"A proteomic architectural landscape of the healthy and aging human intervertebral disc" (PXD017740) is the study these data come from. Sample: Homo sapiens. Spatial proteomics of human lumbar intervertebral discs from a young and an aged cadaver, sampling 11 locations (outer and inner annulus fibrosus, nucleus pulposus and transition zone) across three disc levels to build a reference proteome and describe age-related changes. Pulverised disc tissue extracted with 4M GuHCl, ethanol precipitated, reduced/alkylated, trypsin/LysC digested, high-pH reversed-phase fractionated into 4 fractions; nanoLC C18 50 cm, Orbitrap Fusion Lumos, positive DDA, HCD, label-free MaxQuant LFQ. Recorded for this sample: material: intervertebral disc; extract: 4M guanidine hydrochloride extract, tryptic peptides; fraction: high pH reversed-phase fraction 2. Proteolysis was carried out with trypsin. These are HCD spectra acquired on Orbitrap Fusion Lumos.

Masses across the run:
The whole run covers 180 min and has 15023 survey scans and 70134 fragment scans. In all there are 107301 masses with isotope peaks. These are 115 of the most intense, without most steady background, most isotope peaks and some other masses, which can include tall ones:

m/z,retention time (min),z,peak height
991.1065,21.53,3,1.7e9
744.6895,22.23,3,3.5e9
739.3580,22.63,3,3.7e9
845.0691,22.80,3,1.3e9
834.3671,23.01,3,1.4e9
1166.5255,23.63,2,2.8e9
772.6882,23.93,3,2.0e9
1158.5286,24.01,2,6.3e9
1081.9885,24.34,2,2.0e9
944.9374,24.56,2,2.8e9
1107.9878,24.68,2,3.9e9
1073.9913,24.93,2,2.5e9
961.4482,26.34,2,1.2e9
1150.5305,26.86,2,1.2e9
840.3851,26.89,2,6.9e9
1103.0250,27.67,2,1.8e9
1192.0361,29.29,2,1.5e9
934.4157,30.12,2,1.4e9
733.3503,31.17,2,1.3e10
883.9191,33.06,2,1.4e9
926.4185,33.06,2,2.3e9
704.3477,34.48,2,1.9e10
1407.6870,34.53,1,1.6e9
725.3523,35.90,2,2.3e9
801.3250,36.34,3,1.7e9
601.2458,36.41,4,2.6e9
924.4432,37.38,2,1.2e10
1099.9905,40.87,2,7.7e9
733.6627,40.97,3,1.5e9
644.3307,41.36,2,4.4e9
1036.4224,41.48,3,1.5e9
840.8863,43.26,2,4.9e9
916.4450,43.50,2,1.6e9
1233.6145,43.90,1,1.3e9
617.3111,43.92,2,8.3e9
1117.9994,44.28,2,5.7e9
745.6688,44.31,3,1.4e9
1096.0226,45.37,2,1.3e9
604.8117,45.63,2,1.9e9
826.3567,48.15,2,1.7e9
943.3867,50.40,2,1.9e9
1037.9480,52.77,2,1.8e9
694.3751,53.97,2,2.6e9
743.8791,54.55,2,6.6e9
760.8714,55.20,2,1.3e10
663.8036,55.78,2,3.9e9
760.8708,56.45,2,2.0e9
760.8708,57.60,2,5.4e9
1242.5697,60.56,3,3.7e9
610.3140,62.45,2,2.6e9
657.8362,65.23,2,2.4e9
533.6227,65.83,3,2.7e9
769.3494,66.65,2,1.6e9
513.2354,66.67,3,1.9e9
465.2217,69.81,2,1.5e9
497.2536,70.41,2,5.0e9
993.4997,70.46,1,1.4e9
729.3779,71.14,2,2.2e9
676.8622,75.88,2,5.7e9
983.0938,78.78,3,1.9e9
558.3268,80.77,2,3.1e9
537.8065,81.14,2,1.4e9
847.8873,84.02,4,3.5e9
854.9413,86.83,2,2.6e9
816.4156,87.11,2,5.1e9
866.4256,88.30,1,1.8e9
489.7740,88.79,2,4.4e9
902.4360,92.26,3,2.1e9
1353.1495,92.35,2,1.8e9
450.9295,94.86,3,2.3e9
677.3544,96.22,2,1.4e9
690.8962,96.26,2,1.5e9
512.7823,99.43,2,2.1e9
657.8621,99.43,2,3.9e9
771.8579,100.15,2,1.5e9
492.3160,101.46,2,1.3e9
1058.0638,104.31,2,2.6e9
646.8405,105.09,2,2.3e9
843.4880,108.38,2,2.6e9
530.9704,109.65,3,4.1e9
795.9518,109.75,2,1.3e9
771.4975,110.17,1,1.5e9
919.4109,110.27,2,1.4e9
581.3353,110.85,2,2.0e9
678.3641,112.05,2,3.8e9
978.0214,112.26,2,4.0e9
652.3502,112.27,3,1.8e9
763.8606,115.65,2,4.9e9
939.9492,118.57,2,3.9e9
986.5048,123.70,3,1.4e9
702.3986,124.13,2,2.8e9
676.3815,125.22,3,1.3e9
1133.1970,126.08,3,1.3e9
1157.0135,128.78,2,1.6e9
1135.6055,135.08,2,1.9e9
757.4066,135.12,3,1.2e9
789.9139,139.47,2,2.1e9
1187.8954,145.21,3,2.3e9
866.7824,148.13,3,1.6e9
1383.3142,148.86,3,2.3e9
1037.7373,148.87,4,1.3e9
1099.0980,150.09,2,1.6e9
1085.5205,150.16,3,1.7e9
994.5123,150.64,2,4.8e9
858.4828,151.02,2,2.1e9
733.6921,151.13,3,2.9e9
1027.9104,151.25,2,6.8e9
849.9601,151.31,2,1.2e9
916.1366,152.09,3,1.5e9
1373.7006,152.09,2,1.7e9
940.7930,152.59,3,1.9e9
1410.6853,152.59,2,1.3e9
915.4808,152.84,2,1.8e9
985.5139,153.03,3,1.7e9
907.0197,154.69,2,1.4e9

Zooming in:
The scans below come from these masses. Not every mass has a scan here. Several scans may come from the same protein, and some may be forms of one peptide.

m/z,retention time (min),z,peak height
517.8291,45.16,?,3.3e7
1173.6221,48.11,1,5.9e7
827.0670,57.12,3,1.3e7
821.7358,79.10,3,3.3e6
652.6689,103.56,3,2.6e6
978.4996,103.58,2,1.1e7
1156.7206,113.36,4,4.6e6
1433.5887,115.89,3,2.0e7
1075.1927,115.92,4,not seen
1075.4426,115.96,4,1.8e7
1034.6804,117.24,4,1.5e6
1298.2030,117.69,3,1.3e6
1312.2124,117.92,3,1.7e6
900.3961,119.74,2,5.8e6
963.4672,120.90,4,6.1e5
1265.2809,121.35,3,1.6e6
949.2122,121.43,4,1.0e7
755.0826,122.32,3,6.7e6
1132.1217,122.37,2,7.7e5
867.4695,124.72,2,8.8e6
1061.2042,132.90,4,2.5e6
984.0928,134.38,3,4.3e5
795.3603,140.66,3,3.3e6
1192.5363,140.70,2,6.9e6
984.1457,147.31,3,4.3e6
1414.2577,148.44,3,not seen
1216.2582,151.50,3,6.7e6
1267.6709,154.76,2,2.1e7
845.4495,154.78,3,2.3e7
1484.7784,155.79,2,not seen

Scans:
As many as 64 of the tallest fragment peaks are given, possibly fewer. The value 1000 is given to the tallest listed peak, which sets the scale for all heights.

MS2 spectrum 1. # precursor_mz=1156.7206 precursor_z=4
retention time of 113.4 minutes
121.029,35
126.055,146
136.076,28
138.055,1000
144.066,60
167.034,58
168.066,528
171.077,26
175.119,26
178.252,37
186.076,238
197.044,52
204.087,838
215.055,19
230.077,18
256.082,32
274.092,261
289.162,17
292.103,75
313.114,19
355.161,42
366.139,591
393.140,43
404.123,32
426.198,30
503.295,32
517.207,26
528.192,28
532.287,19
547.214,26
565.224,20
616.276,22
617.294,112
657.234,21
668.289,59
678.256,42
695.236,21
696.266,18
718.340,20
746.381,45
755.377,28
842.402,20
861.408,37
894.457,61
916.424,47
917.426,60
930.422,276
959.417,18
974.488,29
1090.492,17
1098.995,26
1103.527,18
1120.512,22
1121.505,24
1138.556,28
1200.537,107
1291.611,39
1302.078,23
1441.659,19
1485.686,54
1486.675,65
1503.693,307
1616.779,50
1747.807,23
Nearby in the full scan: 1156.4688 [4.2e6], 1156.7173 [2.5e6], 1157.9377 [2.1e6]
Hits:
* DQC[Carbamidomethyl]IVDDITYNVNDTFHK with an N-glycan of about 2426 Da, composition not settled, taking the precursor as the M+1 isotope peak [highly likely, 90%]
Source protein: Fibronectin (FN1, P02751)
Fragment assignments: 136.076 is Y immonium | 138.055 is oxonium HexNAc fragment | 144.066 is oxonium HexNAc fragment | 168.066 is oxonium HexNAc-2H2O | 186.076 is oxonium HexNAc-H2O | 204.087 is oxonium HexNAc | 230.077 is int ND | 366.139 is oxonium HexHexNAc | 404.123 is b3 | 517.207 is b4 | 528.192 is oxonium Hex2HexNAc | 532.287 is y4 | 616.276 is b5 | 959.417 is b8 | 1098.995 is Y0 2+ | 1120.512 is y9-NH3 | 1200.537 is Y1 2+ | 1302.078 is Y2 2+

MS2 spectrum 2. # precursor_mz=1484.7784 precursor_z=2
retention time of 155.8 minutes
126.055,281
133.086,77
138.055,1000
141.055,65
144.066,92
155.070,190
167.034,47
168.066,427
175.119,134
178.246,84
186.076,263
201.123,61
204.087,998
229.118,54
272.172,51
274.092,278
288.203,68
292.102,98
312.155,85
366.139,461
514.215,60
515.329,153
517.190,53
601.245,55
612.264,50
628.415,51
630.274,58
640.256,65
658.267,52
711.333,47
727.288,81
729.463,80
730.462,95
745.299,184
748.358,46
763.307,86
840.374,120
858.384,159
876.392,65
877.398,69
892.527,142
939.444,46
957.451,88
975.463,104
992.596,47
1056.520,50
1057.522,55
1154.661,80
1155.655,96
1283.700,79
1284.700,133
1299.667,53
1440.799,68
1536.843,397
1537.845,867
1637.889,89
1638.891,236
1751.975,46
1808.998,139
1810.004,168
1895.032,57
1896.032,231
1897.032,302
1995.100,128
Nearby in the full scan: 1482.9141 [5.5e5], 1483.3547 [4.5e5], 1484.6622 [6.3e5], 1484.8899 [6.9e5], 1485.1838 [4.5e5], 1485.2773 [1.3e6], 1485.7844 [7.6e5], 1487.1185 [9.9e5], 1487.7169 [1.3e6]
Hits:
* EVTSDSGSIVVSGLTPGVEYVYTIQVLR [almost certain, 99%]
Source protein: Fibronectin (FN1, P02751)
Fragment assignments: 175.119 is y1 | 201.123 is a2 | 229.118 is b2 | 288.203 is y2 | 312.155 is b3-H2O | 514.215 is b5-H2O | 515.329 is y4 | 601.245 is b6-H2O | 628.415 is y5 | 658.267 is b7-H2O | 729.463 is y6 | 745.299 is b8-H2O | 763.307 is b8 | 858.384 is b9-H2O | 876.392 is b9 | 877.398 is b9 isotope | 892.527 is y7 | 957.451 is b10-H2O | 975.463 is b10 | 1056.520 is b11-H2O | 1057.522 is b11-H2O isotope | 1154.661 is y9 | 1155.655 is y9 isotope | 1283.700 is y10 | 1536.843 is y13 | 1637.889 is y14 | 1895.032 is y17

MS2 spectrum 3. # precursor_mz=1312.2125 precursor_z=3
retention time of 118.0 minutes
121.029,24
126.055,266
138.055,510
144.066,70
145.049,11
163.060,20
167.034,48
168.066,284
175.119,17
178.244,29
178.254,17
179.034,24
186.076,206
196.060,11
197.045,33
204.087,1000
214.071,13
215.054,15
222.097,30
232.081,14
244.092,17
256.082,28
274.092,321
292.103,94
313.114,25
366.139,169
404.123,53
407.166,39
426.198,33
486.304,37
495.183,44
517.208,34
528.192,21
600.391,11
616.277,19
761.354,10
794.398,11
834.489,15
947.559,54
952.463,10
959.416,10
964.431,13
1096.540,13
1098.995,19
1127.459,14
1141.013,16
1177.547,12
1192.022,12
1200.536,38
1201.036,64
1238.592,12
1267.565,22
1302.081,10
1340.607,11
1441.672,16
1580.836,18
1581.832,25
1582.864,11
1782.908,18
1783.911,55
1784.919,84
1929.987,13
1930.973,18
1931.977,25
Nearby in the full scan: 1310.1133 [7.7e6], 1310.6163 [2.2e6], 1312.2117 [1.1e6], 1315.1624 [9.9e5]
Hits:
* DQC[Carbamidomethyl]IVDDITYNVNDTFHK carrying about 1737 Da of N-glycan of unsettled composition, taking the precursor as the M+1 isotope peak [highly likely, 90%]
Source protein: Fibronectin (FN1, P02751)
Fragment assignments: 138.055 is oxonium HexNAc fragment | 144.066 is oxonium HexNAc fragment | 168.066 is oxonium HexNAc-2H2O | 186.076 is oxonium HexNAc-H2O | 204.087 is oxonium HexNAc | 244.092 is b2 | 366.139 is oxonium HexHexNAc | 404.123 is b3 | 517.208 is b4 | 528.192 is oxonium Hex2HexNAc | 616.277 is b5 | 761.354 is y6 | 959.416 is b8 | 1098.995 is Y0 2+ | 1200.536 is Y1 2+ | 1201.036 is Y1 2+ isotope | 1238.592 is y10 | 1302.081 is Y2 2+

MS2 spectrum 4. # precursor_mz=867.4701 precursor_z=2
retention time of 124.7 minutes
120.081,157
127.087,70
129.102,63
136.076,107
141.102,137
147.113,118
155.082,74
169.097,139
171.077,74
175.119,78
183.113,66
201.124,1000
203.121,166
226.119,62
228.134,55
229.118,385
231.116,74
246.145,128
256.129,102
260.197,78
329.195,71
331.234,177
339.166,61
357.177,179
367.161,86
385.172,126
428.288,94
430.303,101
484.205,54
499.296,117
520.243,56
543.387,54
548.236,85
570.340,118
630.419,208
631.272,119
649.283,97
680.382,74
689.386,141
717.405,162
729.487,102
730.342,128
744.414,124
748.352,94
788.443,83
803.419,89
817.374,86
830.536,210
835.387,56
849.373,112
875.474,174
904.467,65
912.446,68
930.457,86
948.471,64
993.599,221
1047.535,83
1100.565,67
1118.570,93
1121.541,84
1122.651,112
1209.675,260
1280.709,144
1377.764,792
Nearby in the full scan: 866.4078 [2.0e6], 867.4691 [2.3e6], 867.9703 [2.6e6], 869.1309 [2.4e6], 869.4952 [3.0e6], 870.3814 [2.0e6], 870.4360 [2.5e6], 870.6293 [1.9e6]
Hits:
* N[Deamidated]LQPASEYTVSLVAIK [highly likely, 90%]
* NLQ[Deamidated]PASEYTVSLVAIK [less likely, 5%]
The site of the modification is ambiguous.
Source protein: Fibronectin (FN1, P02751)
Fragment assignments, taking the likeliest candidate: 129.102 is y1-H2O | 136.076 is Y immonium | 141.102 is int PA-CO | 147.113 is y1 | 169.097 is int PA | 201.124 is a2 | 226.119 is int QP | 229.118 is b2 | 256.129 is int PAS | 260.197 is y2 | 331.234 is y3 | 339.166 is b3-H2O | 357.177 is b3 | 385.172 is int PASE | 430.303 is y4 | 543.387 is y5 | 548.236 is int PASEY | 630.419 is y6 | 649.283 is int PASEYT | 680.382 is y13-H2O 2+ | 689.386 is y13 2+ | 729.487 is y7 | 744.414 is y14-H2O 2+ | 830.536 is y8 | 993.599 is y9 | 1122.651 is y10 | 1209.675 is y11 | 1280.709 is y12 | 1377.764 is y13

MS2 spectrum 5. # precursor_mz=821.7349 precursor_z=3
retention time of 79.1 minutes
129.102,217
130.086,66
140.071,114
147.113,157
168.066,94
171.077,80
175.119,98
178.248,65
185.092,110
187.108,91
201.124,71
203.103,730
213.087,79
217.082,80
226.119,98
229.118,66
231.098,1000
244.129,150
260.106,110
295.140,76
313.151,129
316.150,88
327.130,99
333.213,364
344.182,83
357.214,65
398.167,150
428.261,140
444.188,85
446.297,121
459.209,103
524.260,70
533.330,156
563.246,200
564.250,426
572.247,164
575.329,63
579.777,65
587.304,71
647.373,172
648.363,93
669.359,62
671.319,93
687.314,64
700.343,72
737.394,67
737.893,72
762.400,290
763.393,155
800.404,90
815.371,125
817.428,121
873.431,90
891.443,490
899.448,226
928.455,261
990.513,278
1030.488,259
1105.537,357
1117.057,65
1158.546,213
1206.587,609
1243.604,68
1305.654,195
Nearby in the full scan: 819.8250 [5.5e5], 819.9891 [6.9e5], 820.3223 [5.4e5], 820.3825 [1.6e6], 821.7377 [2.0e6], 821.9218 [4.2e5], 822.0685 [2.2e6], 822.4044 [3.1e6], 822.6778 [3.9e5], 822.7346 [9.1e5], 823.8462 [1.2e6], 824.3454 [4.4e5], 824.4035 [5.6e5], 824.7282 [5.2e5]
Hits:
* TEIDKPSQMQVTDVQ[Deamidated]DNSISVK [highly likely, 95%]
* TEIDKPSQMQVTDVQDN[Deamidated]SISVK [less likely, 5%]
The site of the modification is ambiguous.
Source protein: Fibronectin (FN1, P02751)
Fragment assignments, taking the likeliest candidate: 129.102 is y1-H2O | 130.086 is y1-NH3 | 147.113 is y1 | 185.092 is int PS | 187.108 is int SV | 201.124 is int VT | 203.103 is a2 | 213.087 is b2-H2O | 217.082 is int TD | 229.118 is int ID | 231.098 is b2 | 244.129 is int DK | 260.106 is int QM | 295.140 is int PSQ-H2O | 313.151 is int PSQ | 316.150 is int VTD | 333.213 is y3 | 344.182 is b3 | 357.214 is int IDK | 446.297 is y4 | 459.209 is b4 | 533.330 is y5 | 572.247 is int PSQMQ | 579.777 is b10 2+ | 587.304 is b5 | 647.373 is y6 | 671.319 is b12-NH3 2+ | 762.400 is y7 | 873.431 is y8-H2O | 891.443 is y8 | 899.448 is b8 | 990.513 is y9 | 1030.488 is b9 | 1105.537 is y10 | 1117.057 is y20 2+ | 1158.546 is b10 | 1206.587 is y11 | 1305.654 is y12

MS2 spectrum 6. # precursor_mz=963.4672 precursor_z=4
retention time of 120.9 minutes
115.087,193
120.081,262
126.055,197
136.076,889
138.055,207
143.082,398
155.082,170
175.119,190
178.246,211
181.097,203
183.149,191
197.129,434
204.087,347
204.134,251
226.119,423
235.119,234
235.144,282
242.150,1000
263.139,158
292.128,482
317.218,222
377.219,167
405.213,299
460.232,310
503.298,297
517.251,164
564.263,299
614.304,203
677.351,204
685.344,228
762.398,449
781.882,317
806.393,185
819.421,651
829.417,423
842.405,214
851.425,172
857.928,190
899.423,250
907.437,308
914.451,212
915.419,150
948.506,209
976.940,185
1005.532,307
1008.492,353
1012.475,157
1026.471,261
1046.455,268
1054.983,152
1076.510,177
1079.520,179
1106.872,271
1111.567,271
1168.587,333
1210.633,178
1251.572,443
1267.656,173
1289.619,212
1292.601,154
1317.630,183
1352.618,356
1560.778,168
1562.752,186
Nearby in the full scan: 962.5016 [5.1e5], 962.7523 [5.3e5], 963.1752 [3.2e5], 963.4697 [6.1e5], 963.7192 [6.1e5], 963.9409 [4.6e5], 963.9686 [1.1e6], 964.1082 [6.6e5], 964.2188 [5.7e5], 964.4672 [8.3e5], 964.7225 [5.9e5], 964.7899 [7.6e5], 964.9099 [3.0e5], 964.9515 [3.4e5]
Hits: unidentified

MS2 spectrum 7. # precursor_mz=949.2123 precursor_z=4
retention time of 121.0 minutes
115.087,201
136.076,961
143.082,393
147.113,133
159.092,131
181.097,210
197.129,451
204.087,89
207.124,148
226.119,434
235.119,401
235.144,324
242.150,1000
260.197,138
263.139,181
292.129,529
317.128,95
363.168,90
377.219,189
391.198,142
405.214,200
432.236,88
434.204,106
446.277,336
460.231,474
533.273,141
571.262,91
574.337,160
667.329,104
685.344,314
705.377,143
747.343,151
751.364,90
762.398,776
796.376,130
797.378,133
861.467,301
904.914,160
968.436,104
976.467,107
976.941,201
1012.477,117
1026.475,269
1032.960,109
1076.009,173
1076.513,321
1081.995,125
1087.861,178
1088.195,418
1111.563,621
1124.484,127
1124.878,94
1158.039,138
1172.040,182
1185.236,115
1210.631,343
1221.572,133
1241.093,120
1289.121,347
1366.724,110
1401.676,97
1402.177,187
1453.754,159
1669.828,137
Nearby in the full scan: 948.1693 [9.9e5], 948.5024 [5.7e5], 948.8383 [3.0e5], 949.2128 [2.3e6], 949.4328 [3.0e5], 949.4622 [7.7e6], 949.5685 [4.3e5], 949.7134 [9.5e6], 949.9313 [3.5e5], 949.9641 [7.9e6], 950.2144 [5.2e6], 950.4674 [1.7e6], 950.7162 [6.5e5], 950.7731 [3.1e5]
Hits:
* AAVYQPQPHPQPPPYGHC[Carbamidomethyl]VTDSGVVYSVGMQWLK [almost certain, 99%]
Source protein: Fibronectin (FN1, P02751)
Fragment assignments: 115.087 is a2 | 136.076 is Y immonium | 143.082 is b2 | 147.113 is y1 | 159.092 is W immonium | 207.124 is int PH-CO | 226.119 is int QP | 235.119 is int PH | 235.144 is int VY-CO | 242.150 is b3 | 260.197 is y2 | 263.139 is int VY | 292.129 is int YQ | 317.128 is int GMQ | 377.219 is a4 | 391.198 is int VYQ | 405.214 is b4 | 446.277 is y3 | 460.231 is int PQPH | 533.273 is b5 | 574.337 is y4 | 685.344 is int PQPHPQ | 705.377 is y5 | 762.398 is y6 | 861.467 is y7 | 1087.861 is y29 3+ | 1088.195 is y29 3+ isotope | 1111.563 is y9 | 1210.631 is y10 | 1289.121 is y23 2+ | 1366.724 is y12 | 1401.676 is y25 2+ | 1402.177 is y25 2+ isotope | 1453.754 is y13 | 1669.828 is y15

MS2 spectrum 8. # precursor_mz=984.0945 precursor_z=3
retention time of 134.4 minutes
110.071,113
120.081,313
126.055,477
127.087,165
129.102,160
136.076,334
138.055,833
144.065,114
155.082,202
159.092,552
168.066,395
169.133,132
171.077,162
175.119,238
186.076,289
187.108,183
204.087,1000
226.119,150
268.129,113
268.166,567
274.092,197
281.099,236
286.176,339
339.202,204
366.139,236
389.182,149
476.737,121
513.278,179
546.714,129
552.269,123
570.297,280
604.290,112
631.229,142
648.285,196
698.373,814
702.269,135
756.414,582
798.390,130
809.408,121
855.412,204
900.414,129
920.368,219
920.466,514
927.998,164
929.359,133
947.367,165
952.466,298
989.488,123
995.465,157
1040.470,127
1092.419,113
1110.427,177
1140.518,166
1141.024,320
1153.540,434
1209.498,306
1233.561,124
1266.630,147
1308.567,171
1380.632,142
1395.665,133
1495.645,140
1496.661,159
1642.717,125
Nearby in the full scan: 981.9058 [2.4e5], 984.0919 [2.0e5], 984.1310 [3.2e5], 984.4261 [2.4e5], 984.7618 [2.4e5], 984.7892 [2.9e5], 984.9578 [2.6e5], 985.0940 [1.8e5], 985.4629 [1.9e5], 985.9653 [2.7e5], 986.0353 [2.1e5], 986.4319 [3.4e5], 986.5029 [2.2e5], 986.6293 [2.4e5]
Hits:
* C[Carbamidomethyl]FDHAAGTSYVVGETWEKPYQGWMM [highly likely, 90%]
Source protein: Fibronectin (FN1, P02751)
Fragment assignments: 110.071 is H immonium | 120.081 is F immonium | 136.076 is Y immonium | 159.092 is W immonium | 281.099 is y2 | 389.182 is int PYQ | 546.714 is b10-H2O 2+ | 631.229 is b5 | 702.269 is b6 | 929.359 is b9-H2O | 947.367 is b9 | 1040.470 is y8 | 1092.419 is b10-H2O | 1110.427 is b10 | 1209.498 is b11 | 1308.567 is b12

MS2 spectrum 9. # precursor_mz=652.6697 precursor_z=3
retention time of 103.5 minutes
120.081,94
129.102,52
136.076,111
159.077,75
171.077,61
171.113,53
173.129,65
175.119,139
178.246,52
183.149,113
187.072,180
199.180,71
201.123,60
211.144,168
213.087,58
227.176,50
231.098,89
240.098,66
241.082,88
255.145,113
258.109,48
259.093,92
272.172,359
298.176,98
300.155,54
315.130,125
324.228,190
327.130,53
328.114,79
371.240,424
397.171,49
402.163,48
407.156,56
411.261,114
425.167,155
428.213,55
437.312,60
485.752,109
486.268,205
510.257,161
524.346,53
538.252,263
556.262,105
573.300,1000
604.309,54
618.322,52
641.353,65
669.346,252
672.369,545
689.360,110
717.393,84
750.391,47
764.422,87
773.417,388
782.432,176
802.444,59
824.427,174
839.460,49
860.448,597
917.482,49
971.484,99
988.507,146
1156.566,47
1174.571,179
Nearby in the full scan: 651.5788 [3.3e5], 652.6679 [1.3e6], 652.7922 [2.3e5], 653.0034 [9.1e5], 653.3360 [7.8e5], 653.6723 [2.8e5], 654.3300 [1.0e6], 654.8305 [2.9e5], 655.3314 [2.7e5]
Hits:
* EESPLLIGQ[Deamidated]QSTVSDVPR [highly likely, 95%]
Source protein: Fibronectin (FN1, P02751)
Fragment assignments: 159.077 is int GQ[Deamidated]-CO | 171.113 is int IG | 173.129 is int TV-CO | 175.119 is y1 | 183.149 is int PL-CO | 187.072 is int GQ[Deamidated] | 199.180 is int LL-CO | 201.123 is int TV | 211.144 is int PL | 227.176 is int LL | 231.098 is a2 | 241.082 is b2-H2O | 255.145 is y2-NH3 | 258.109 is int Q[Deamidated]Q | 259.093 is b2 | 272.172 is y2 | 298.176 is int SPL | 300.155 is int IGQ[Deamidated] | 315.130 is int GQ[Deamidated]Q | 324.228 is int PLL | 328.114 is b3-H2O | 371.240 is y3 | 402.163 is int GQ[Deamidated]QS | 411.261 is int SPLL | 425.167 is b4-H2O | 428.213 is int IGQ[Deamidated]Q | 437.312 is int PLLI | 485.752 is y9-H2O 2+ | 486.268 is y4 | 538.252 is b5-H2O | 556.262 is b5 | 573.300 is y5 | 641.353 is a6 | 669.346 is b6 | 672.369 is y6 | 764.422 is b7-H2O | 773.417 is y7 | 782.432 is b7 | 839.460 is b8 | 860.448 is y8 | 971.484 is y9-NH3 | 988.507 is y9 | 1156.566 is y11-H2O | 1174.571 is y11

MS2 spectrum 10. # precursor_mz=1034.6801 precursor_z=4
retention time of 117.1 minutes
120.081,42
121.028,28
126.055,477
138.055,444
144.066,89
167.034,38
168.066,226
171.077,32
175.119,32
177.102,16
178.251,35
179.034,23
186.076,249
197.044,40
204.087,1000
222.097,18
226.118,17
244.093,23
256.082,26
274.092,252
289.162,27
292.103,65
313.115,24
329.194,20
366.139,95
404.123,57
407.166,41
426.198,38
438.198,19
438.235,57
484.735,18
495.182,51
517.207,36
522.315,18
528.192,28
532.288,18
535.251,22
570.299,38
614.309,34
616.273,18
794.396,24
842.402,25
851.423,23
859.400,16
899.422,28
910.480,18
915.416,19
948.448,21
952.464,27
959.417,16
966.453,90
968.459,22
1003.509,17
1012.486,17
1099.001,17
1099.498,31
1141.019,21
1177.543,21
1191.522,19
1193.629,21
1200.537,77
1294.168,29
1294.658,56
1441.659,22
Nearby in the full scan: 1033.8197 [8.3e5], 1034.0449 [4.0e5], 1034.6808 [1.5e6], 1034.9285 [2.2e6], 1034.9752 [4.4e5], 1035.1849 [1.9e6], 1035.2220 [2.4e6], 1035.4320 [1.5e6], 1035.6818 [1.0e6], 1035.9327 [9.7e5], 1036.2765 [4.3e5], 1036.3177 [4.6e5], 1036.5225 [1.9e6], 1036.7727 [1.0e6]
Hits:
* DQC[Carbamidomethyl]IVDDITYNVNDTFHK plus an N-glycan near 1939 Da; its composition is open [highly likely, 90%]
Source protein: Fibronectin (FN1, P02751)
Fragment assignments: 120.081 is F immonium | 138.055 is oxonium HexNAc fragment | 144.066 is oxonium HexNAc fragment | 168.066 is oxonium HexNAc-2H2O | 186.076 is oxonium HexNAc-H2O | 204.087 is oxonium HexNAc | 244.093 is b2 | 274.092 is oxonium NeuAc-H2O | 292.103 is oxonium NeuAc | 366.139 is oxonium HexHexNAc | 404.123 is b3 | 517.207 is b4 | 528.192 is oxonium Hex2HexNAc | 532.288 is y4 | 616.273 is b5 | 959.417 is b8 | 1099.001 is Y0 2+ | 1099.498 is Y0 2+ isotope | 1200.537 is Y1 2+

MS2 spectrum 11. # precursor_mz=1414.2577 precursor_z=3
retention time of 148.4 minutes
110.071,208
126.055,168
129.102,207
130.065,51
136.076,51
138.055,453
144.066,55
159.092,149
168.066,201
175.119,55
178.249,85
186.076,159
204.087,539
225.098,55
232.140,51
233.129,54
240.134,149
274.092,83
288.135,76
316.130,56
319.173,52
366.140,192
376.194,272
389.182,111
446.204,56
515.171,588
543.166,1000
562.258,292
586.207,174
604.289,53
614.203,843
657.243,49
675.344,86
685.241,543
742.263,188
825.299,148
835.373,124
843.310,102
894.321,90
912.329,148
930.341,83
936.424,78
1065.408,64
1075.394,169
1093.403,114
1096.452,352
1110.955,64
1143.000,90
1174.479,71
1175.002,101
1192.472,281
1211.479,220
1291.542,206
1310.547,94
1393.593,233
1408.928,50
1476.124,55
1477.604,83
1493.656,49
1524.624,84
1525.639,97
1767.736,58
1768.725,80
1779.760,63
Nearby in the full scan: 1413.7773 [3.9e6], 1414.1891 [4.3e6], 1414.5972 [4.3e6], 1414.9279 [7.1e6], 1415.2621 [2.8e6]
Hits:
* C[Pyro-carbamidomethyl]FDHAAGTSYVVGETWEKPYQGWMM[Oxidation]VDC[Carbamidomethyl]TC[Carbamidomethyl]LGEGSGR [less likely, 35%]
* C[Pyro-carbamidomethyl]FDHAAGTSYVVGETWEKPYQGWM[Oxidation]MVDC[Carbamidomethyl]TC[Carbamidomethyl]LGEGSGR [less likely, 30%]
The site of the modification is ambiguous.
Source protein: Fibronectin (FN1, P02751), if the peptide is right
Fragment assignments, taking the likeliest candidate: 110.071 is H immonium | 136.076 is Y immonium | 159.092 is W immonium | 175.119 is y1 | 232.140 is y2 | 288.135 is int TW | 316.130 is int WE | 319.173 is y3 | 376.194 is y4 | 389.182 is int PYQ | 446.204 is int PYQG | 515.171 is a4 | 543.166 is b4 | 562.258 is y6 | 586.207 is a5 | 614.203 is b5 | 657.243 is a6 | 675.344 is y7 | 685.241 is b6 | 742.263 is b7 | 825.299 is b8-H2O | 835.373 is y8 | 843.310 is b8 | 912.329 is b9-H2O | 930.341 is b9 | 936.424 is y9 | 1065.408 is a10 | 1075.394 is b10-H2O | 1093.403 is b10 | 1096.452 is y10 | 1192.472 is b11 | 1211.479 is y11 | 1291.542 is b12 | 1310.547 is y12 | 1393.593 is y13-CH4SO | 1477.604 is b14 | 1524.624 is y14-CH4SO | 1525.639 is y14-CH4SO isotope | 1767.736 is y16-CH4SO | 1768.725 is y16-CH4SO isotope

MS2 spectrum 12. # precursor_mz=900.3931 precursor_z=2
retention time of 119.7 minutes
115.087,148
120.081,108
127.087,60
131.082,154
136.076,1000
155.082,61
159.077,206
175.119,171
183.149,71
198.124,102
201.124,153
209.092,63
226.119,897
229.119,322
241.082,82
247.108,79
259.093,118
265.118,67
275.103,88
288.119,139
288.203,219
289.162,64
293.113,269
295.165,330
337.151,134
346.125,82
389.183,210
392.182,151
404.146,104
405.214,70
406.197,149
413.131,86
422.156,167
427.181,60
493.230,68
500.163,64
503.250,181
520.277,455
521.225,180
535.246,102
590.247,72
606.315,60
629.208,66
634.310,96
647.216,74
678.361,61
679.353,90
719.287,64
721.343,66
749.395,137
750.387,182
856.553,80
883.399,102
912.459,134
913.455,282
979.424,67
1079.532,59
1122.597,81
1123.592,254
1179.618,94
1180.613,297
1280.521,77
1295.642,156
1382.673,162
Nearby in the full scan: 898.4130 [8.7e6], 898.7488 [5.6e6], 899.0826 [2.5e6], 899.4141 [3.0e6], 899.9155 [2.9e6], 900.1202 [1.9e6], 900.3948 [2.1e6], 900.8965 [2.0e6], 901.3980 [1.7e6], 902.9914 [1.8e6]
Hits:
* VEYELSEEGDEPQYL [almost certain, 99%]
Source protein: Fibronectin (FN1, P02751)
Fragment assignments: 136.076 is Y immonium | 201.124 is a2 | 229.119 is b2 | 295.165 is y2 | 346.125 is int SEE | 389.183 is int PQY | 392.182 is b3 | 404.146 is int EYE-H2O | 405.214 is y3-H2O | 406.197 is y3-NH3 | 422.156 is int EYE | 493.230 is a4 | 503.250 is y4-NH3 | 520.277 is y4 | 521.225 is b4 | 606.315 is a5 | 634.310 is b5 | 721.343 is b6 | 979.424 is b8 | 1280.521 is b11

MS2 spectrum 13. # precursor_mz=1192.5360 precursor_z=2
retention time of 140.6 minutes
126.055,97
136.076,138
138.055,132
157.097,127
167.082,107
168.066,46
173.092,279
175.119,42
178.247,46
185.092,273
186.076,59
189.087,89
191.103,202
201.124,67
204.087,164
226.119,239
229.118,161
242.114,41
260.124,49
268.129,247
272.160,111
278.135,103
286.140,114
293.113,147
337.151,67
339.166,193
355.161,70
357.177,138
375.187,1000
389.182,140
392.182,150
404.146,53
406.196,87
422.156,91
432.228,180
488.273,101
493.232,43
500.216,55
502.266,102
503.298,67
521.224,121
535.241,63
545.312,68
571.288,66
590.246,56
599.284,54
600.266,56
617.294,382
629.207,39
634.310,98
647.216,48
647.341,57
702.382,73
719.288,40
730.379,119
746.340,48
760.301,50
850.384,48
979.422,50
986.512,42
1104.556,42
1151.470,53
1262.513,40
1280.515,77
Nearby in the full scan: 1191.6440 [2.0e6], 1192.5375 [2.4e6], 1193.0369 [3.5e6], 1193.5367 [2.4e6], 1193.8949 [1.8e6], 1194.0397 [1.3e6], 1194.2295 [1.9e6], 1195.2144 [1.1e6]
Relative to scan 12, this peptide measures about 584.29 Da heavier. Shared peaks include scan 12's b2, b3, b4, b5, b8 and b11. Shifted by that mass: that scan's y4 to 1104.556 (y10 here).
Hits:
* VEYELSEEGDEPQYLDLPSTA [almost certain, 99%]
Source protein: Fibronectin (FN1, P02751)
Fragment assignments: 136.076 is Y immonium | 173.092 is y2-H2O | 191.103 is y2 | 201.124 is a2 | 229.118 is b2 | 260.124 is y3-H2O | 268.129 is int PST-H2O | 278.135 is y3 | 286.140 is int PST | 337.151 is int EPQ-H2O | 355.161 is int EPQ | 357.177 is y4-H2O | 375.187 is y4 | 389.182 is int PQY | 392.182 is b3 | 404.146 is int EYE-H2O | 406.196 is int YEL | 422.156 is int EYE | 488.273 is y5 | 493.232 is a4 | 502.266 is int PQYL | 521.224 is b4 | 535.241 is int EYEL | 617.294 is int PQYLD | 634.310 is b5 | 730.379 is int PQYLDL | 850.384 is b7 | 979.422 is b8 | 1104.556 is y10 | 1151.470 is b10 | 1262.513 is b11-H2O | 1280.515 is b11

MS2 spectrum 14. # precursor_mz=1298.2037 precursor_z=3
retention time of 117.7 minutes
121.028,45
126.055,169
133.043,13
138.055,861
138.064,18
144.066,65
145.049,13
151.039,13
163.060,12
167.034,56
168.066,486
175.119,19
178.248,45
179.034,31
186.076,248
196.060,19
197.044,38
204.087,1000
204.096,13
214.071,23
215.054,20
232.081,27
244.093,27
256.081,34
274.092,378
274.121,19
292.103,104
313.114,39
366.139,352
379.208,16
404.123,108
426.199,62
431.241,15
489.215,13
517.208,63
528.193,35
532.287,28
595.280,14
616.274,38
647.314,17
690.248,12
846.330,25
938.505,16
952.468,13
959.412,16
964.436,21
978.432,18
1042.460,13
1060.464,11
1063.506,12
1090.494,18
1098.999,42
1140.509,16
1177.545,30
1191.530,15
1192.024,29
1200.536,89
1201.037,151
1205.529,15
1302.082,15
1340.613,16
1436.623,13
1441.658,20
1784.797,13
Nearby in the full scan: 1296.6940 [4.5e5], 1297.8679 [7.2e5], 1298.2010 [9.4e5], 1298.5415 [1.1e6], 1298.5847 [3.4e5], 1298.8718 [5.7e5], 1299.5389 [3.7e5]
Hits:
* DQC[Carbamidomethyl]IVDDITYNVNDTFHK carrying about 1696 Da of N-glycan of unsettled composition [highly likely, 90%]
Source protein: Fibronectin (FN1, P02751)
Fragment assignments: 133.043 is C(cam) immonium | 138.055 is oxonium HexNAc fragment | 144.066 is oxonium HexNAc fragment | 168.066 is oxonium HexNAc-2H2O | 186.076 is oxonium HexNAc-H2O | 204.087 is oxonium HexNAc | 244.093 is b2 | 274.121 is int C[Carbamidomethyl]I | 366.139 is oxonium HexHexNAc | 404.123 is b3 | 431.241 is y3 | 489.215 is a4 | 517.208 is b4 | 528.193 is oxonium Hex2HexNAc | 532.287 is y4 | 616.274 is b5 | 647.314 is y5 | 846.330 is b7 | 959.412 is b8 | 1042.460 is b9-H2O | 1060.464 is b9 | 1098.999 is Y0 2+ | 1200.536 is Y1 2+ | 1201.037 is Y1 2+ isotope | 1302.082 is Y2 2+ | 1436.623 is b12

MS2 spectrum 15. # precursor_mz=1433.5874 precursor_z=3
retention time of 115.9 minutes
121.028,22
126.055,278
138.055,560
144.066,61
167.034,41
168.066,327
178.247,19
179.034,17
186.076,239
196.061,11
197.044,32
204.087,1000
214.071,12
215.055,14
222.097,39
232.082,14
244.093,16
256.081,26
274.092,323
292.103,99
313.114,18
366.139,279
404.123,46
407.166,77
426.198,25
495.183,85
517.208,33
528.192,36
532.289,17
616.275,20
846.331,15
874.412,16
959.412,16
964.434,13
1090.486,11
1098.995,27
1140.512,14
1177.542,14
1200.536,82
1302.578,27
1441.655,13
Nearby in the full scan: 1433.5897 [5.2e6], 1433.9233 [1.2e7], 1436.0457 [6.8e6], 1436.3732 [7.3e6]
Hits:
* DQC[Carbamidomethyl]IVDDITYNVNDTFHK with an N-glycan of about 2102 Da, composition not settled [highly likely, 90%]
Source protein: Fibronectin (FN1, P02751)
Fragment assignments: 138.055 is oxonium HexNAc fragment | 144.066 is oxonium HexNAc fragment | 168.066 is oxonium HexNAc-2H2O | 186.076 is oxonium HexNAc-H2O | 204.087 is oxonium HexNAc | 244.093 is b2 | 366.139 is oxonium HexHexNAc | 404.123 is b3 | 517.208 is b4 | 528.192 is oxonium Hex2HexNAc | 532.289 is y4 | 616.275 is b5 | 846.331 is b7 | 959.412 is b8 | 1098.995 is Y0 2+ | 1200.536 is Y1 2+

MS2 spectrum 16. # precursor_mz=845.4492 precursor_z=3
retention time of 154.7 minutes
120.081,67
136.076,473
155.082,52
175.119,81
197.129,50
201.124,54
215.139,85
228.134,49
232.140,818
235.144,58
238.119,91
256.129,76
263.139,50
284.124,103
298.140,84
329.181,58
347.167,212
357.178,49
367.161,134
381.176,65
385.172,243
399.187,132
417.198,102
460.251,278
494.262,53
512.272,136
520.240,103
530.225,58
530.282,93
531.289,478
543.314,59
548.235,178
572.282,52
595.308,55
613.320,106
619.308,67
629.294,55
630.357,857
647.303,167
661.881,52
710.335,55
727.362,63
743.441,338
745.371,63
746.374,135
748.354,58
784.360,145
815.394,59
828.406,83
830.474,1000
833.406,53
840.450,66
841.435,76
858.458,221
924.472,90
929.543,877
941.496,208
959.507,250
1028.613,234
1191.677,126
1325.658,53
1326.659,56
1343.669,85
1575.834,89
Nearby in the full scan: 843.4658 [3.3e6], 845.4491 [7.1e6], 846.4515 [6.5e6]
Hits:
* N[Deamidated]SITLTNLTPGTEYVVSIVALN[Deamidated]GR [almost certain, 98%]
Source protein: Fibronectin (FN1, P02751)
Fragment assignments: 136.076 is Y immonium | 155.082 is int PG | 175.119 is y1 | 197.129 is int IT-H2O | 201.124 is int SI | 215.139 is int IT | 228.134 is int NL | 232.140 is y2 | 235.144 is int YV-CO | 238.119 is int TPG-H2O | 256.129 is int TPG | 263.139 is int YV | 298.140 is b3-H2O | 329.181 is int LTN | 347.167 is y3 | 357.178 is int TPGT | 385.172 is int PGTE | 399.187 is b4-H2O | 417.198 is b4 | 460.251 is y4 | 512.272 is b5-H2O | 530.282 is b5 | 531.289 is y5 | 548.235 is int PGTEY | 613.320 is b6-H2O | 630.357 is y6 | 647.303 is int PGTEYV | 727.362 is b7-H2O | 743.441 is y7 | 745.371 is b7 | 830.474 is y8 | 840.450 is b8-H2O | 841.435 is b8-NH3 | 858.458 is b8 | 929.543 is y9 | 941.496 is b9-H2O | 959.507 is b9 | 1028.613 is y10 | 1191.677 is y11 | 1325.658 is b13-H2O | 1326.659 is b13-H2O isotope | 1343.669 is b13 | 1575.834 is y15

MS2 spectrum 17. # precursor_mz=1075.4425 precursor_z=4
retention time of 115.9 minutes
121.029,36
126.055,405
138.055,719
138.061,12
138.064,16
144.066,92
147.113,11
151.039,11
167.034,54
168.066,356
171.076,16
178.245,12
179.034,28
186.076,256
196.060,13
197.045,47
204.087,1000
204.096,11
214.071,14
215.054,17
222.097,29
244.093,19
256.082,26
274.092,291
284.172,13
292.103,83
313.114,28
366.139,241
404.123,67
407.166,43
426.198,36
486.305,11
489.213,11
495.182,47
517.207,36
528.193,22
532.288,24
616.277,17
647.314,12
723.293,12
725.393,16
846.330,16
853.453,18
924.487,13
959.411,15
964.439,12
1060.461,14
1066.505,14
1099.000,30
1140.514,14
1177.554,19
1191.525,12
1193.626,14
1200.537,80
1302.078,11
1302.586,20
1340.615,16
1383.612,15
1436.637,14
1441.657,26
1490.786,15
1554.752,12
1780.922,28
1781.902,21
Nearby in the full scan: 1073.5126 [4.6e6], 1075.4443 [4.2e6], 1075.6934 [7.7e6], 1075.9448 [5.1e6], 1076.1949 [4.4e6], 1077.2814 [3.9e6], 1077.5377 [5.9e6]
Hits:
* DQC[Carbamidomethyl]IVDDITYNVNDTFHK with an N-glycan of about 2102 Da, composition not settled [highly likely, 90%]
Source protein: Fibronectin (FN1, P02751)
Fragment assignments: 138.055 is oxonium HexNAc fragment | 144.066 is oxonium HexNAc fragment | 147.113 is y1 | 168.066 is oxonium HexNAc-2H2O | 186.076 is oxonium HexNAc-H2O | 204.087 is oxonium HexNAc | 244.093 is b2 | 284.172 is y2 | 366.139 is oxonium HexHexNAc | 404.123 is b3 | 489.213 is a4 | 517.207 is b4 | 528.193 is oxonium Hex2HexNAc | 532.288 is y4 | 616.277 is b5 | 647.314 is y5 | 846.330 is b7 | 959.411 is b8 | 1060.461 is b9 | 1099.000 is Y0 2+ | 1200.537 is Y1 2+ | 1302.078 is Y2 2+ | 1302.586 is Y2 2+ isotope | 1436.637 is b12

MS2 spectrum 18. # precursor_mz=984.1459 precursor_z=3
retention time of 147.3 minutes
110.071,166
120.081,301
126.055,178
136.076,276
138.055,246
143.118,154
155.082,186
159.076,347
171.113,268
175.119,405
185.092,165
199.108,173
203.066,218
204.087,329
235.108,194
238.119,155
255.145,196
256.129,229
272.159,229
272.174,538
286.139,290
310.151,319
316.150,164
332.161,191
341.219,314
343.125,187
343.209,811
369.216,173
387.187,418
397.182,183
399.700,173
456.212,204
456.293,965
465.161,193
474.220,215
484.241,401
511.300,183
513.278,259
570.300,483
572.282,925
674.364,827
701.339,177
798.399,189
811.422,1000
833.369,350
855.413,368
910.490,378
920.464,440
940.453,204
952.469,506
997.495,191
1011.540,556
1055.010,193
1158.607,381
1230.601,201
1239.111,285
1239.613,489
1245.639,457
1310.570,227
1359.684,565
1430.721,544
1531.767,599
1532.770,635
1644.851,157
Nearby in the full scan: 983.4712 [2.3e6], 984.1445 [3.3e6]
Hits:
* TGLDSPTGIDFSDITANSFTVHW[Dioxidation]IAPR [highly likely, 90%]
Source protein: Fibronectin (FN1, P02751)
Fragment assignments: 110.071 is H immonium | 120.081 is F immonium | 143.118 is int GL-CO | 159.076 is b2 | 171.113 is int GL | 175.119 is y1 | 185.092 is int SP | 199.108 is int PT | 203.066 is int DS | 235.108 is int FS | 238.119 is int PTG-H2O | 255.145 is y2-NH3 | 256.129 is int PTG | 272.159 is b3 | 272.174 is y2 | 286.139 is int GLD | 316.150 is int LDS | 332.161 is int W[Dioxidation]I | 343.209 is y3 | 369.216 is int PTGI | 387.187 is b4 | 456.212 is b5-H2O | 456.293 is y4 | 465.161 is int DFSD | 474.220 is b5 | 484.241 is int PTGID | 674.364 is y5 | 811.422 is y6 | 910.490 is y7 | 997.495 is y17 2+ | 1011.540 is y8 | 1055.010 is y18 2+ | 1158.607 is y9 | 1230.601 is y22-NH3 2+ | 1239.111 is y22 2+ | 1239.613 is y22 2+ isotope | 1245.639 is y10 | 1359.684 is y11 | 1430.721 is y12 | 1531.767 is y13 | 1532.770 is y13 isotope | 1644.851 is y14

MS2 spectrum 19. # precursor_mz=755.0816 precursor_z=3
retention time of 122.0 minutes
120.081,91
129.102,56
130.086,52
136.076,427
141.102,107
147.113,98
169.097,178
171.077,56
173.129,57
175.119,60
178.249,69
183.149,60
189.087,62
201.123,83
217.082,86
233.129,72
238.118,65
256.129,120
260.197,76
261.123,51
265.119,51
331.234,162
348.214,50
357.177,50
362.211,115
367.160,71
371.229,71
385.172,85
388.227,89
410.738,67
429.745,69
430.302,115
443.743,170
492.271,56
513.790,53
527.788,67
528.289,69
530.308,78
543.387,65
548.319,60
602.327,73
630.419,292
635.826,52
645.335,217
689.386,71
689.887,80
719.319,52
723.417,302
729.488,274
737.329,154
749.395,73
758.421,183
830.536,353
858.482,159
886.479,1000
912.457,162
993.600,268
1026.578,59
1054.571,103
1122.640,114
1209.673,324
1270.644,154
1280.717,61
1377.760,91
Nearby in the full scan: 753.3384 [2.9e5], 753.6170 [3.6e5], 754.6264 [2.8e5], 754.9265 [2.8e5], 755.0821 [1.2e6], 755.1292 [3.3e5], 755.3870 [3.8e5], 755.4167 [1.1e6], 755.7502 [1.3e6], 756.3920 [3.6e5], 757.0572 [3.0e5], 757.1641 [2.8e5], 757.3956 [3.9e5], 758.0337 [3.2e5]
Compared with scan 4, the neutral mass is about 529.30 Da heavier. Recurring here: scan 4's y7, y8, y9, y10, y11, y12, y13 and y13 2+. Moved by the same mass: that scan's b2 to 758.421 (b6 here), b3 to 886.479 (b7 here).
Hits:
* YPLRN[Deamidated]LQPASEYTVSLVAIK [almost certain, 99%]
Source protein: Fibronectin (FN1, P02751)
Fragment assignments: 129.102 is y1-H2O | 130.086 is y1-NH3 | 136.076 is Y immonium | 141.102 is int PA-CO | 147.113 is y1 | 169.097 is int PA | 173.129 is int TV-CO | 189.087 is int SE-CO | 201.123 is int TV | 217.082 is int SE | 233.129 is a2 | 238.118 is int PAS-H2O | 256.129 is int PAS | 260.197 is y2 | 261.123 is b2 | 265.119 is int YT | 331.234 is y3 | 357.177 is int N[Deamidated]LQ | 371.229 is int SLVA | 385.172 is int PASE | 430.302 is y4 | 443.743 is b7 2+ | 492.271 is b8 2+ | 527.788 is b9 2+ | 528.289 is b9 2+ isotope | 530.308 is b4 | 543.387 is y5 | 630.419 is y6 | 635.826 is b11 2+ | 645.335 is b5 | 689.386 is y13 2+ | 689.887 is y13 2+ isotope | 723.417 is int PLRN[Deamidated]LQ | 729.488 is y7 | 758.421 is b6 | 830.536 is y8 | 858.482 is a7 | 886.479 is b7 | 993.600 is y9 | 1026.578 is a9 | 1054.571 is b9 | 1122.640 is y10 | 1209.673 is y11 | 1270.644 is b11 | 1280.717 is y12 | 1377.760 is y13

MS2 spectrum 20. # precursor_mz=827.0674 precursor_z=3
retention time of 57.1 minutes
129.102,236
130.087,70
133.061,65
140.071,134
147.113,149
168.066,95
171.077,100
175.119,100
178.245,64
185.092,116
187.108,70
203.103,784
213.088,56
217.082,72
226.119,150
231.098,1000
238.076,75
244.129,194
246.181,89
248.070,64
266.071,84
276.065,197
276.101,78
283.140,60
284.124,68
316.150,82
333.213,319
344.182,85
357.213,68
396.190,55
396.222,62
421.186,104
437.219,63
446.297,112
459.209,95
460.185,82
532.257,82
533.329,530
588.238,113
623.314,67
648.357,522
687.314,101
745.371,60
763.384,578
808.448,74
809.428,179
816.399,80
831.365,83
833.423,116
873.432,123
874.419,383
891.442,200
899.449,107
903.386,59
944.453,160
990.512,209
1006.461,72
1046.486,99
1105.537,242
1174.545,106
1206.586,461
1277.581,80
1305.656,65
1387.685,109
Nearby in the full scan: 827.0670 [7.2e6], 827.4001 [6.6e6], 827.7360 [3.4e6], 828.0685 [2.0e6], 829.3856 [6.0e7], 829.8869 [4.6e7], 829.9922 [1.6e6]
Relative to scan 5, this peptide measures about 16.00 Da heavier. Recurring here: that scan's y3, y4, y5, y8, y9, y10, y11 and y12. Shifted by that mass: that scan's b9 to 1046.486, b10 to 1174.545.
Hits:
* TEIDKPSQM[Oxidation]QVTDVQDN[Deamidated]SISVK [almost certain, 98%]
Source protein: Fibronectin (FN1, P02751)
Fragment assignments: 129.102 is y1-H2O | 130.087 is y1-NH3 | 147.113 is y1 | 185.092 is int PS | 187.108 is int SV | 203.103 is a2 | 213.088 is b2-H2O | 217.082 is int TD | 231.098 is b2 | 244.129 is int DK | 246.181 is y2 | 276.101 is int QM[Oxidation] | 316.150 is int VTD | 333.213 is y3 | 344.182 is b3 | 357.213 is int IDK | 437.219 is y8-H2O 2+ | 446.297 is y4 | 459.209 is b4 | 460.185 is int PSQM[Oxidation] | 533.329 is y5 | 648.357 is y6 | 687.314 is int PSQM[Oxidation]QV | 745.371 is y7-H2O | 763.384 is y7 | 873.432 is y8-H2O | 874.419 is y8-NH3 | 891.442 is y8 | 899.449 is b8 | 990.512 is y9 | 1046.486 is b9 | 1105.537 is y10 | 1174.545 is b10 | 1206.586 is y11 | 1305.656 is y12

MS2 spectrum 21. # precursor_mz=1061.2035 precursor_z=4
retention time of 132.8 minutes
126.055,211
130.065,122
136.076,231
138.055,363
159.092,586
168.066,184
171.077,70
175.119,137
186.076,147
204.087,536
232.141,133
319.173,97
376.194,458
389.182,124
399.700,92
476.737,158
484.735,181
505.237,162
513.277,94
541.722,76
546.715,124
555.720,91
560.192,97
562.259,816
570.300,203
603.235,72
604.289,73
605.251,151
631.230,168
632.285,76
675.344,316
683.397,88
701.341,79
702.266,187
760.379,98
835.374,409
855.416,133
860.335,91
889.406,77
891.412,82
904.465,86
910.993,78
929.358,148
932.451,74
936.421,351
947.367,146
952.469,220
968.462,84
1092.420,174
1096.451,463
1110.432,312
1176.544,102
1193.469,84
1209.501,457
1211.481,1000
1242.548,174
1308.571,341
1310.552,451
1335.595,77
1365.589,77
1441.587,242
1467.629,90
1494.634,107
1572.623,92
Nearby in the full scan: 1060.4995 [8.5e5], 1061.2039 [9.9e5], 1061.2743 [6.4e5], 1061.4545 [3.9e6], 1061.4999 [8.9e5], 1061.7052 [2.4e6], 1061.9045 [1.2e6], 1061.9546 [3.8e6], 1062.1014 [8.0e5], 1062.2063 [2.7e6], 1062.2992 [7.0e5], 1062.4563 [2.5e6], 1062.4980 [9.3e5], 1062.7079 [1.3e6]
Compared with scan 8, the neutral mass is about 1291.52 Da heavier. Recurring here: scan 8's b5, b6, b9, b10, b11 and b12. Shifted by that mass: that scan's y2 to 1572.623 (y14 here).
Hits:
* C[Carbamidomethyl]FDHAAGTSYVVGETWEKPYQGWMMVDC[Carbamidomethyl]TC[Carbamidomethyl]LGEGSGR [almost certain, 99%]
Source protein: Fibronectin (FN1, P02751)
Fragment assignments: 136.076 is Y immonium | 159.092 is W immonium | 175.119 is y1 | 232.141 is y2 | 319.173 is y3 | 376.194 is y4 | 389.182 is int PYQ | 505.237 is y5 | 546.715 is b10-H2O 2+ | 555.720 is b10 2+ | 560.192 is b4 | 562.259 is y6 | 603.235 is a5 | 605.251 is b11 2+ | 631.230 is b5 | 632.285 is int PYQGW | 675.344 is y7 | 702.266 is b6 | 835.374 is y8 | 860.335 is b8 | 929.358 is b9-H2O | 936.421 is y9 | 947.367 is b9 | 1092.420 is b10-H2O | 1096.451 is y10 | 1110.432 is b10 | 1193.469 is y11-H2O | 1209.501 is b11 | 1211.481 is y11 | 1242.548 is b22 2+ | 1308.571 is b12 | 1310.552 is y12 | 1335.595 is b23 2+ | 1365.589 is b13 | 1441.587 is y13 | 1467.629 is y25 2+ | 1494.634 is b14 | 1572.623 is y14

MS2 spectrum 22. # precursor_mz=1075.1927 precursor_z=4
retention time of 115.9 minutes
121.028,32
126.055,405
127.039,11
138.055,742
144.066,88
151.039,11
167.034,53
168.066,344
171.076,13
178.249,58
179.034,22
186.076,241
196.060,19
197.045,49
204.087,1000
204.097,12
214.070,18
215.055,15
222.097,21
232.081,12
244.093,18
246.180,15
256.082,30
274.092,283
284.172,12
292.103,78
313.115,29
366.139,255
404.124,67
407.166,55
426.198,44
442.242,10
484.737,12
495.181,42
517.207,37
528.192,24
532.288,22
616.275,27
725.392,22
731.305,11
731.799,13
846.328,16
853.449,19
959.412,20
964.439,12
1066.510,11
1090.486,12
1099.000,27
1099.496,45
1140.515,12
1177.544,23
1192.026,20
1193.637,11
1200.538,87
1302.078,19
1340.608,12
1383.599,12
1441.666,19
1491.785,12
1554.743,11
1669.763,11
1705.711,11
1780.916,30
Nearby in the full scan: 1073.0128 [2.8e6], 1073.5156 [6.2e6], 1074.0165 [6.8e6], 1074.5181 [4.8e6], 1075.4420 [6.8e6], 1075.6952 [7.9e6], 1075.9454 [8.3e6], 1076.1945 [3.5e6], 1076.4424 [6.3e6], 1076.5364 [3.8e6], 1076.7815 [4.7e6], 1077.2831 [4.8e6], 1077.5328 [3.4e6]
Hits:
* DQC[Carbamidomethyl]IVDDITYNVNDTFHK, glycosylated (about 2101 Da of glycan, composition uncertain) [highly likely, 90%]
Source protein: Fibronectin (FN1, P02751)
Fragment assignments: 138.055 is oxonium HexNAc fragment | 144.066 is oxonium HexNAc fragment | 168.066 is oxonium HexNAc-2H2O | 186.076 is oxonium HexNAc-H2O | 204.087 is oxonium HexNAc | 244.093 is b2 | 274.092 is oxonium NeuAc-H2O | 284.172 is y2 | 292.103 is oxonium NeuAc | 366.139 is oxonium HexHexNAc | 404.124 is b3 | 517.207 is b4 | 528.192 is oxonium Hex2HexNAc | 532.288 is y4 | 616.275 is b5 | 731.305 is b6 | 846.328 is b7 | 959.412 is b8 | 1099.000 is Y0 2+ | 1099.496 is Y0 2+ isotope | 1200.538 is Y1 2+ | 1302.078 is Y2 2+

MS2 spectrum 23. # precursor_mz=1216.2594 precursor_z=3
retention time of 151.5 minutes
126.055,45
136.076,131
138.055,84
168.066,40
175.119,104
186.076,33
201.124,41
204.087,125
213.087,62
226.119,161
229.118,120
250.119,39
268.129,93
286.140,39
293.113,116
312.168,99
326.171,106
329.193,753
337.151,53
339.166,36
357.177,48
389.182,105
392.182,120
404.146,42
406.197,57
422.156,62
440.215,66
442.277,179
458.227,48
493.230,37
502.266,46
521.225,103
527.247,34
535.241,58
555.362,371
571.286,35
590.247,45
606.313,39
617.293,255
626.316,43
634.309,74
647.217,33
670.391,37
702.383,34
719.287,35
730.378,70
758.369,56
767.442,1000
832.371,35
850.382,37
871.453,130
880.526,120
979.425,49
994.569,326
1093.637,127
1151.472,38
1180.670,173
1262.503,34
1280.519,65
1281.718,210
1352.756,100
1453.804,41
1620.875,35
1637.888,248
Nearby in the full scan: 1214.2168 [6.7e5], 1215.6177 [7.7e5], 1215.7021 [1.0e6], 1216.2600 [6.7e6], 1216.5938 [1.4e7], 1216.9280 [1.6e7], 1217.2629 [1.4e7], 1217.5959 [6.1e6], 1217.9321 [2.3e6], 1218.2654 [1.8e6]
Compared with scan 13, this peptide measures about 1262.70 Da heavier. The peaks in common include scan 13's b2, b3, b4, b5, b7, b8, b10 and b11. Shifted by that mass: scan 13's y2 to 1453.804 (y14 here), y4 to 1637.888 (y16 here).
Hits:
* VEYELSEEGDEPQYLDLPSTATSVNIPDLLPGR [almost certain, 99%]
Source protein: Fibronectin (FN1, P02751)
Fragment assignments: 136.076 is Y immonium | 175.119 is y1 | 201.124 is a2 | 213.087 is int PD | 226.119 is int PQ | 229.118 is b2 | 268.129 is int PST-H2O | 286.140 is int PST | 293.113 is int EY | 312.168 is y3-NH3 | 326.171 is int DLP | 329.193 is y3 | 357.177 is int PSTA | 389.182 is int PQY | 392.182 is b3 | 404.146 is int EYE-H2O | 406.197 is int YEL | 422.156 is int EYE | 440.215 is int NIPD | 442.277 is y4 | 458.227 is int PSTAT | 493.230 is a4 | 502.266 is int PQYL | 521.225 is b4 | 535.241 is int EYEL | 555.362 is y5 | 606.313 is a5 | 617.293 is int PQYLD | 634.309 is b5 | 670.391 is y6 | 730.378 is int PQYLDL | 767.442 is y7 | 832.371 is b7-H2O | 850.382 is b7 | 880.526 is y8 | 979.425 is b8 | 994.569 is y9 | 1093.637 is y10 | 1151.472 is b10 | 1180.670 is y11 | 1262.503 is b11-H2O | 1280.519 is b11 | 1281.718 is y12 | 1352.756 is y13 | 1453.804 is y14 | 1637.888 is y16

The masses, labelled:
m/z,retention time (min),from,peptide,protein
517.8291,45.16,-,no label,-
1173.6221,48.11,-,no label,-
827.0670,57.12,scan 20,TEIDKPSQM[Oxidation]QVTDVQDN[Deamidated]SISVK,FN1
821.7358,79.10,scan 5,TEIDKPSQMQVTDVQ[Deamidated]DNSISVK (site uncertain),FN1
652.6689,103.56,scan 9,EESPLLIGQ[Deamidated]QSTVSDVPR,FN1
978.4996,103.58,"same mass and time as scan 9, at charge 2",EESPLLIGQ[Deamidated]QSTVSDVPR,FN1
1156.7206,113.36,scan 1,"DQC[Carbamidomethyl]IVDDITYNVNDTFHK with an N-glycan of about 2426 Da, composition not settled, taking the precursor as the M+1 isotope peak",FN1
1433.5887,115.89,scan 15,"DQC[Carbamidomethyl]IVDDITYNVNDTFHK with an N-glycan of about 2102 Da, composition not settled",FN1
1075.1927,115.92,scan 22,"DQC[Carbamidomethyl]IVDDITYNVNDTFHK with an N-glycan of about 2101 Da, composition not settled",FN1
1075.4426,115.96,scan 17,"DQC[Carbamidomethyl]IVDDITYNVNDTFHK, glycosylated (about 2102 Da of glycan, composition uncertain)",FN1
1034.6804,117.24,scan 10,"DQC[Carbamidomethyl]IVDDITYNVNDTFHK, glycosylated (about 1939 Da of glycan, composition uncertain)",FN1
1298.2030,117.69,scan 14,"DQC[Carbamidomethyl]IVDDITYNVNDTFHK, glycosylated (about 1696 Da of glycan, composition uncertain)",FN1
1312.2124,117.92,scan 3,"DQC[Carbamidomethyl]IVDDITYNVNDTFHK plus an N-glycan near 1737 Da; its composition is open, taking the precursor as the M+1 isotope peak",FN1
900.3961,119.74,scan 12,VEYELSEEGDEPQYL,FN1
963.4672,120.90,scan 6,no label,-
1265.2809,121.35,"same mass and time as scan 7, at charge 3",AAVYQPQPHPQPPPYGHC[Carbamidomethyl]VTDSGVVYSVGMQWLK,FN1
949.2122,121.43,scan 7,AAVYQPQPHPQPPPYGHC[Carbamidomethyl]VTDSGVVYSVGMQWLK,FN1
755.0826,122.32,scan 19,YPLRN[Deamidated]LQPASEYTVSLVAIK,FN1
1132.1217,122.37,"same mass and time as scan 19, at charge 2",YPLRN[Deamidated]LQPASEYTVSLVAIK,FN1
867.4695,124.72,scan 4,N[Deamidated]LQPASEYTVSLVAIK (site uncertain),FN1
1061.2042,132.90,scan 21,C[Carbamidomethyl]FDHAAGTSYVVGETWEKPYQGWMMVDC[Carbamidomethyl]TC[Carbamidomethyl]LGEGSGR,FN1
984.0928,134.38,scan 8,C[Carbamidomethyl]FDHAAGTSYVVGETWEKPYQGWMM,FN1
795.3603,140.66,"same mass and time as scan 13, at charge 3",VEYELSEEGDEPQYLDLPSTA,FN1
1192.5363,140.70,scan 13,VEYELSEEGDEPQYLDLPSTA,FN1
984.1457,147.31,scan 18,TGLDSPTGIDFSDITANSFTVHW[Dioxidation]IAPR,FN1
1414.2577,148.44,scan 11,C[Pyro-carbamidomethyl]FDHAAGTSYVVGETWEKPYQGWMM[Oxidation]VDC[Carbamidomethyl]TC[Carbamidomethyl]LGEGSGR (only a guess),"FN1, if the peptide is right"
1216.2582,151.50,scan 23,VEYELSEEGDEPQYLDLPSTATSVNIPDLLPGR,FN1
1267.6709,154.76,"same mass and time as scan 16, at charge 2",N[Deamidated]SITLTNLTPGTEYVVSIVALN[Deamidated]GR,FN1
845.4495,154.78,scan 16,N[Deamidated]SITLTNLTPGTEYVVSIVALN[Deamidated]GR,FN1
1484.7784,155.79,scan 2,EVTSDSGSIVVSGLTPGVEYVYTIQVLR,FN1

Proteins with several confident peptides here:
- Scans 1, 2, 3, 4, 5, 7, 8, 9, 10, 12, 13, 14, 15, 16, 17, 18, 19, 20, 21, 22 and 23: 14 peptides of Fibronectin (FN1, P02751). These scans cover residues 186-222, 291-324, 516-533, 752-784, 1051-1070, 1130-1157, 1447-1473, 1502-1543 and 1631-1652 of its 2477 residues. Scan 11 may belong here too.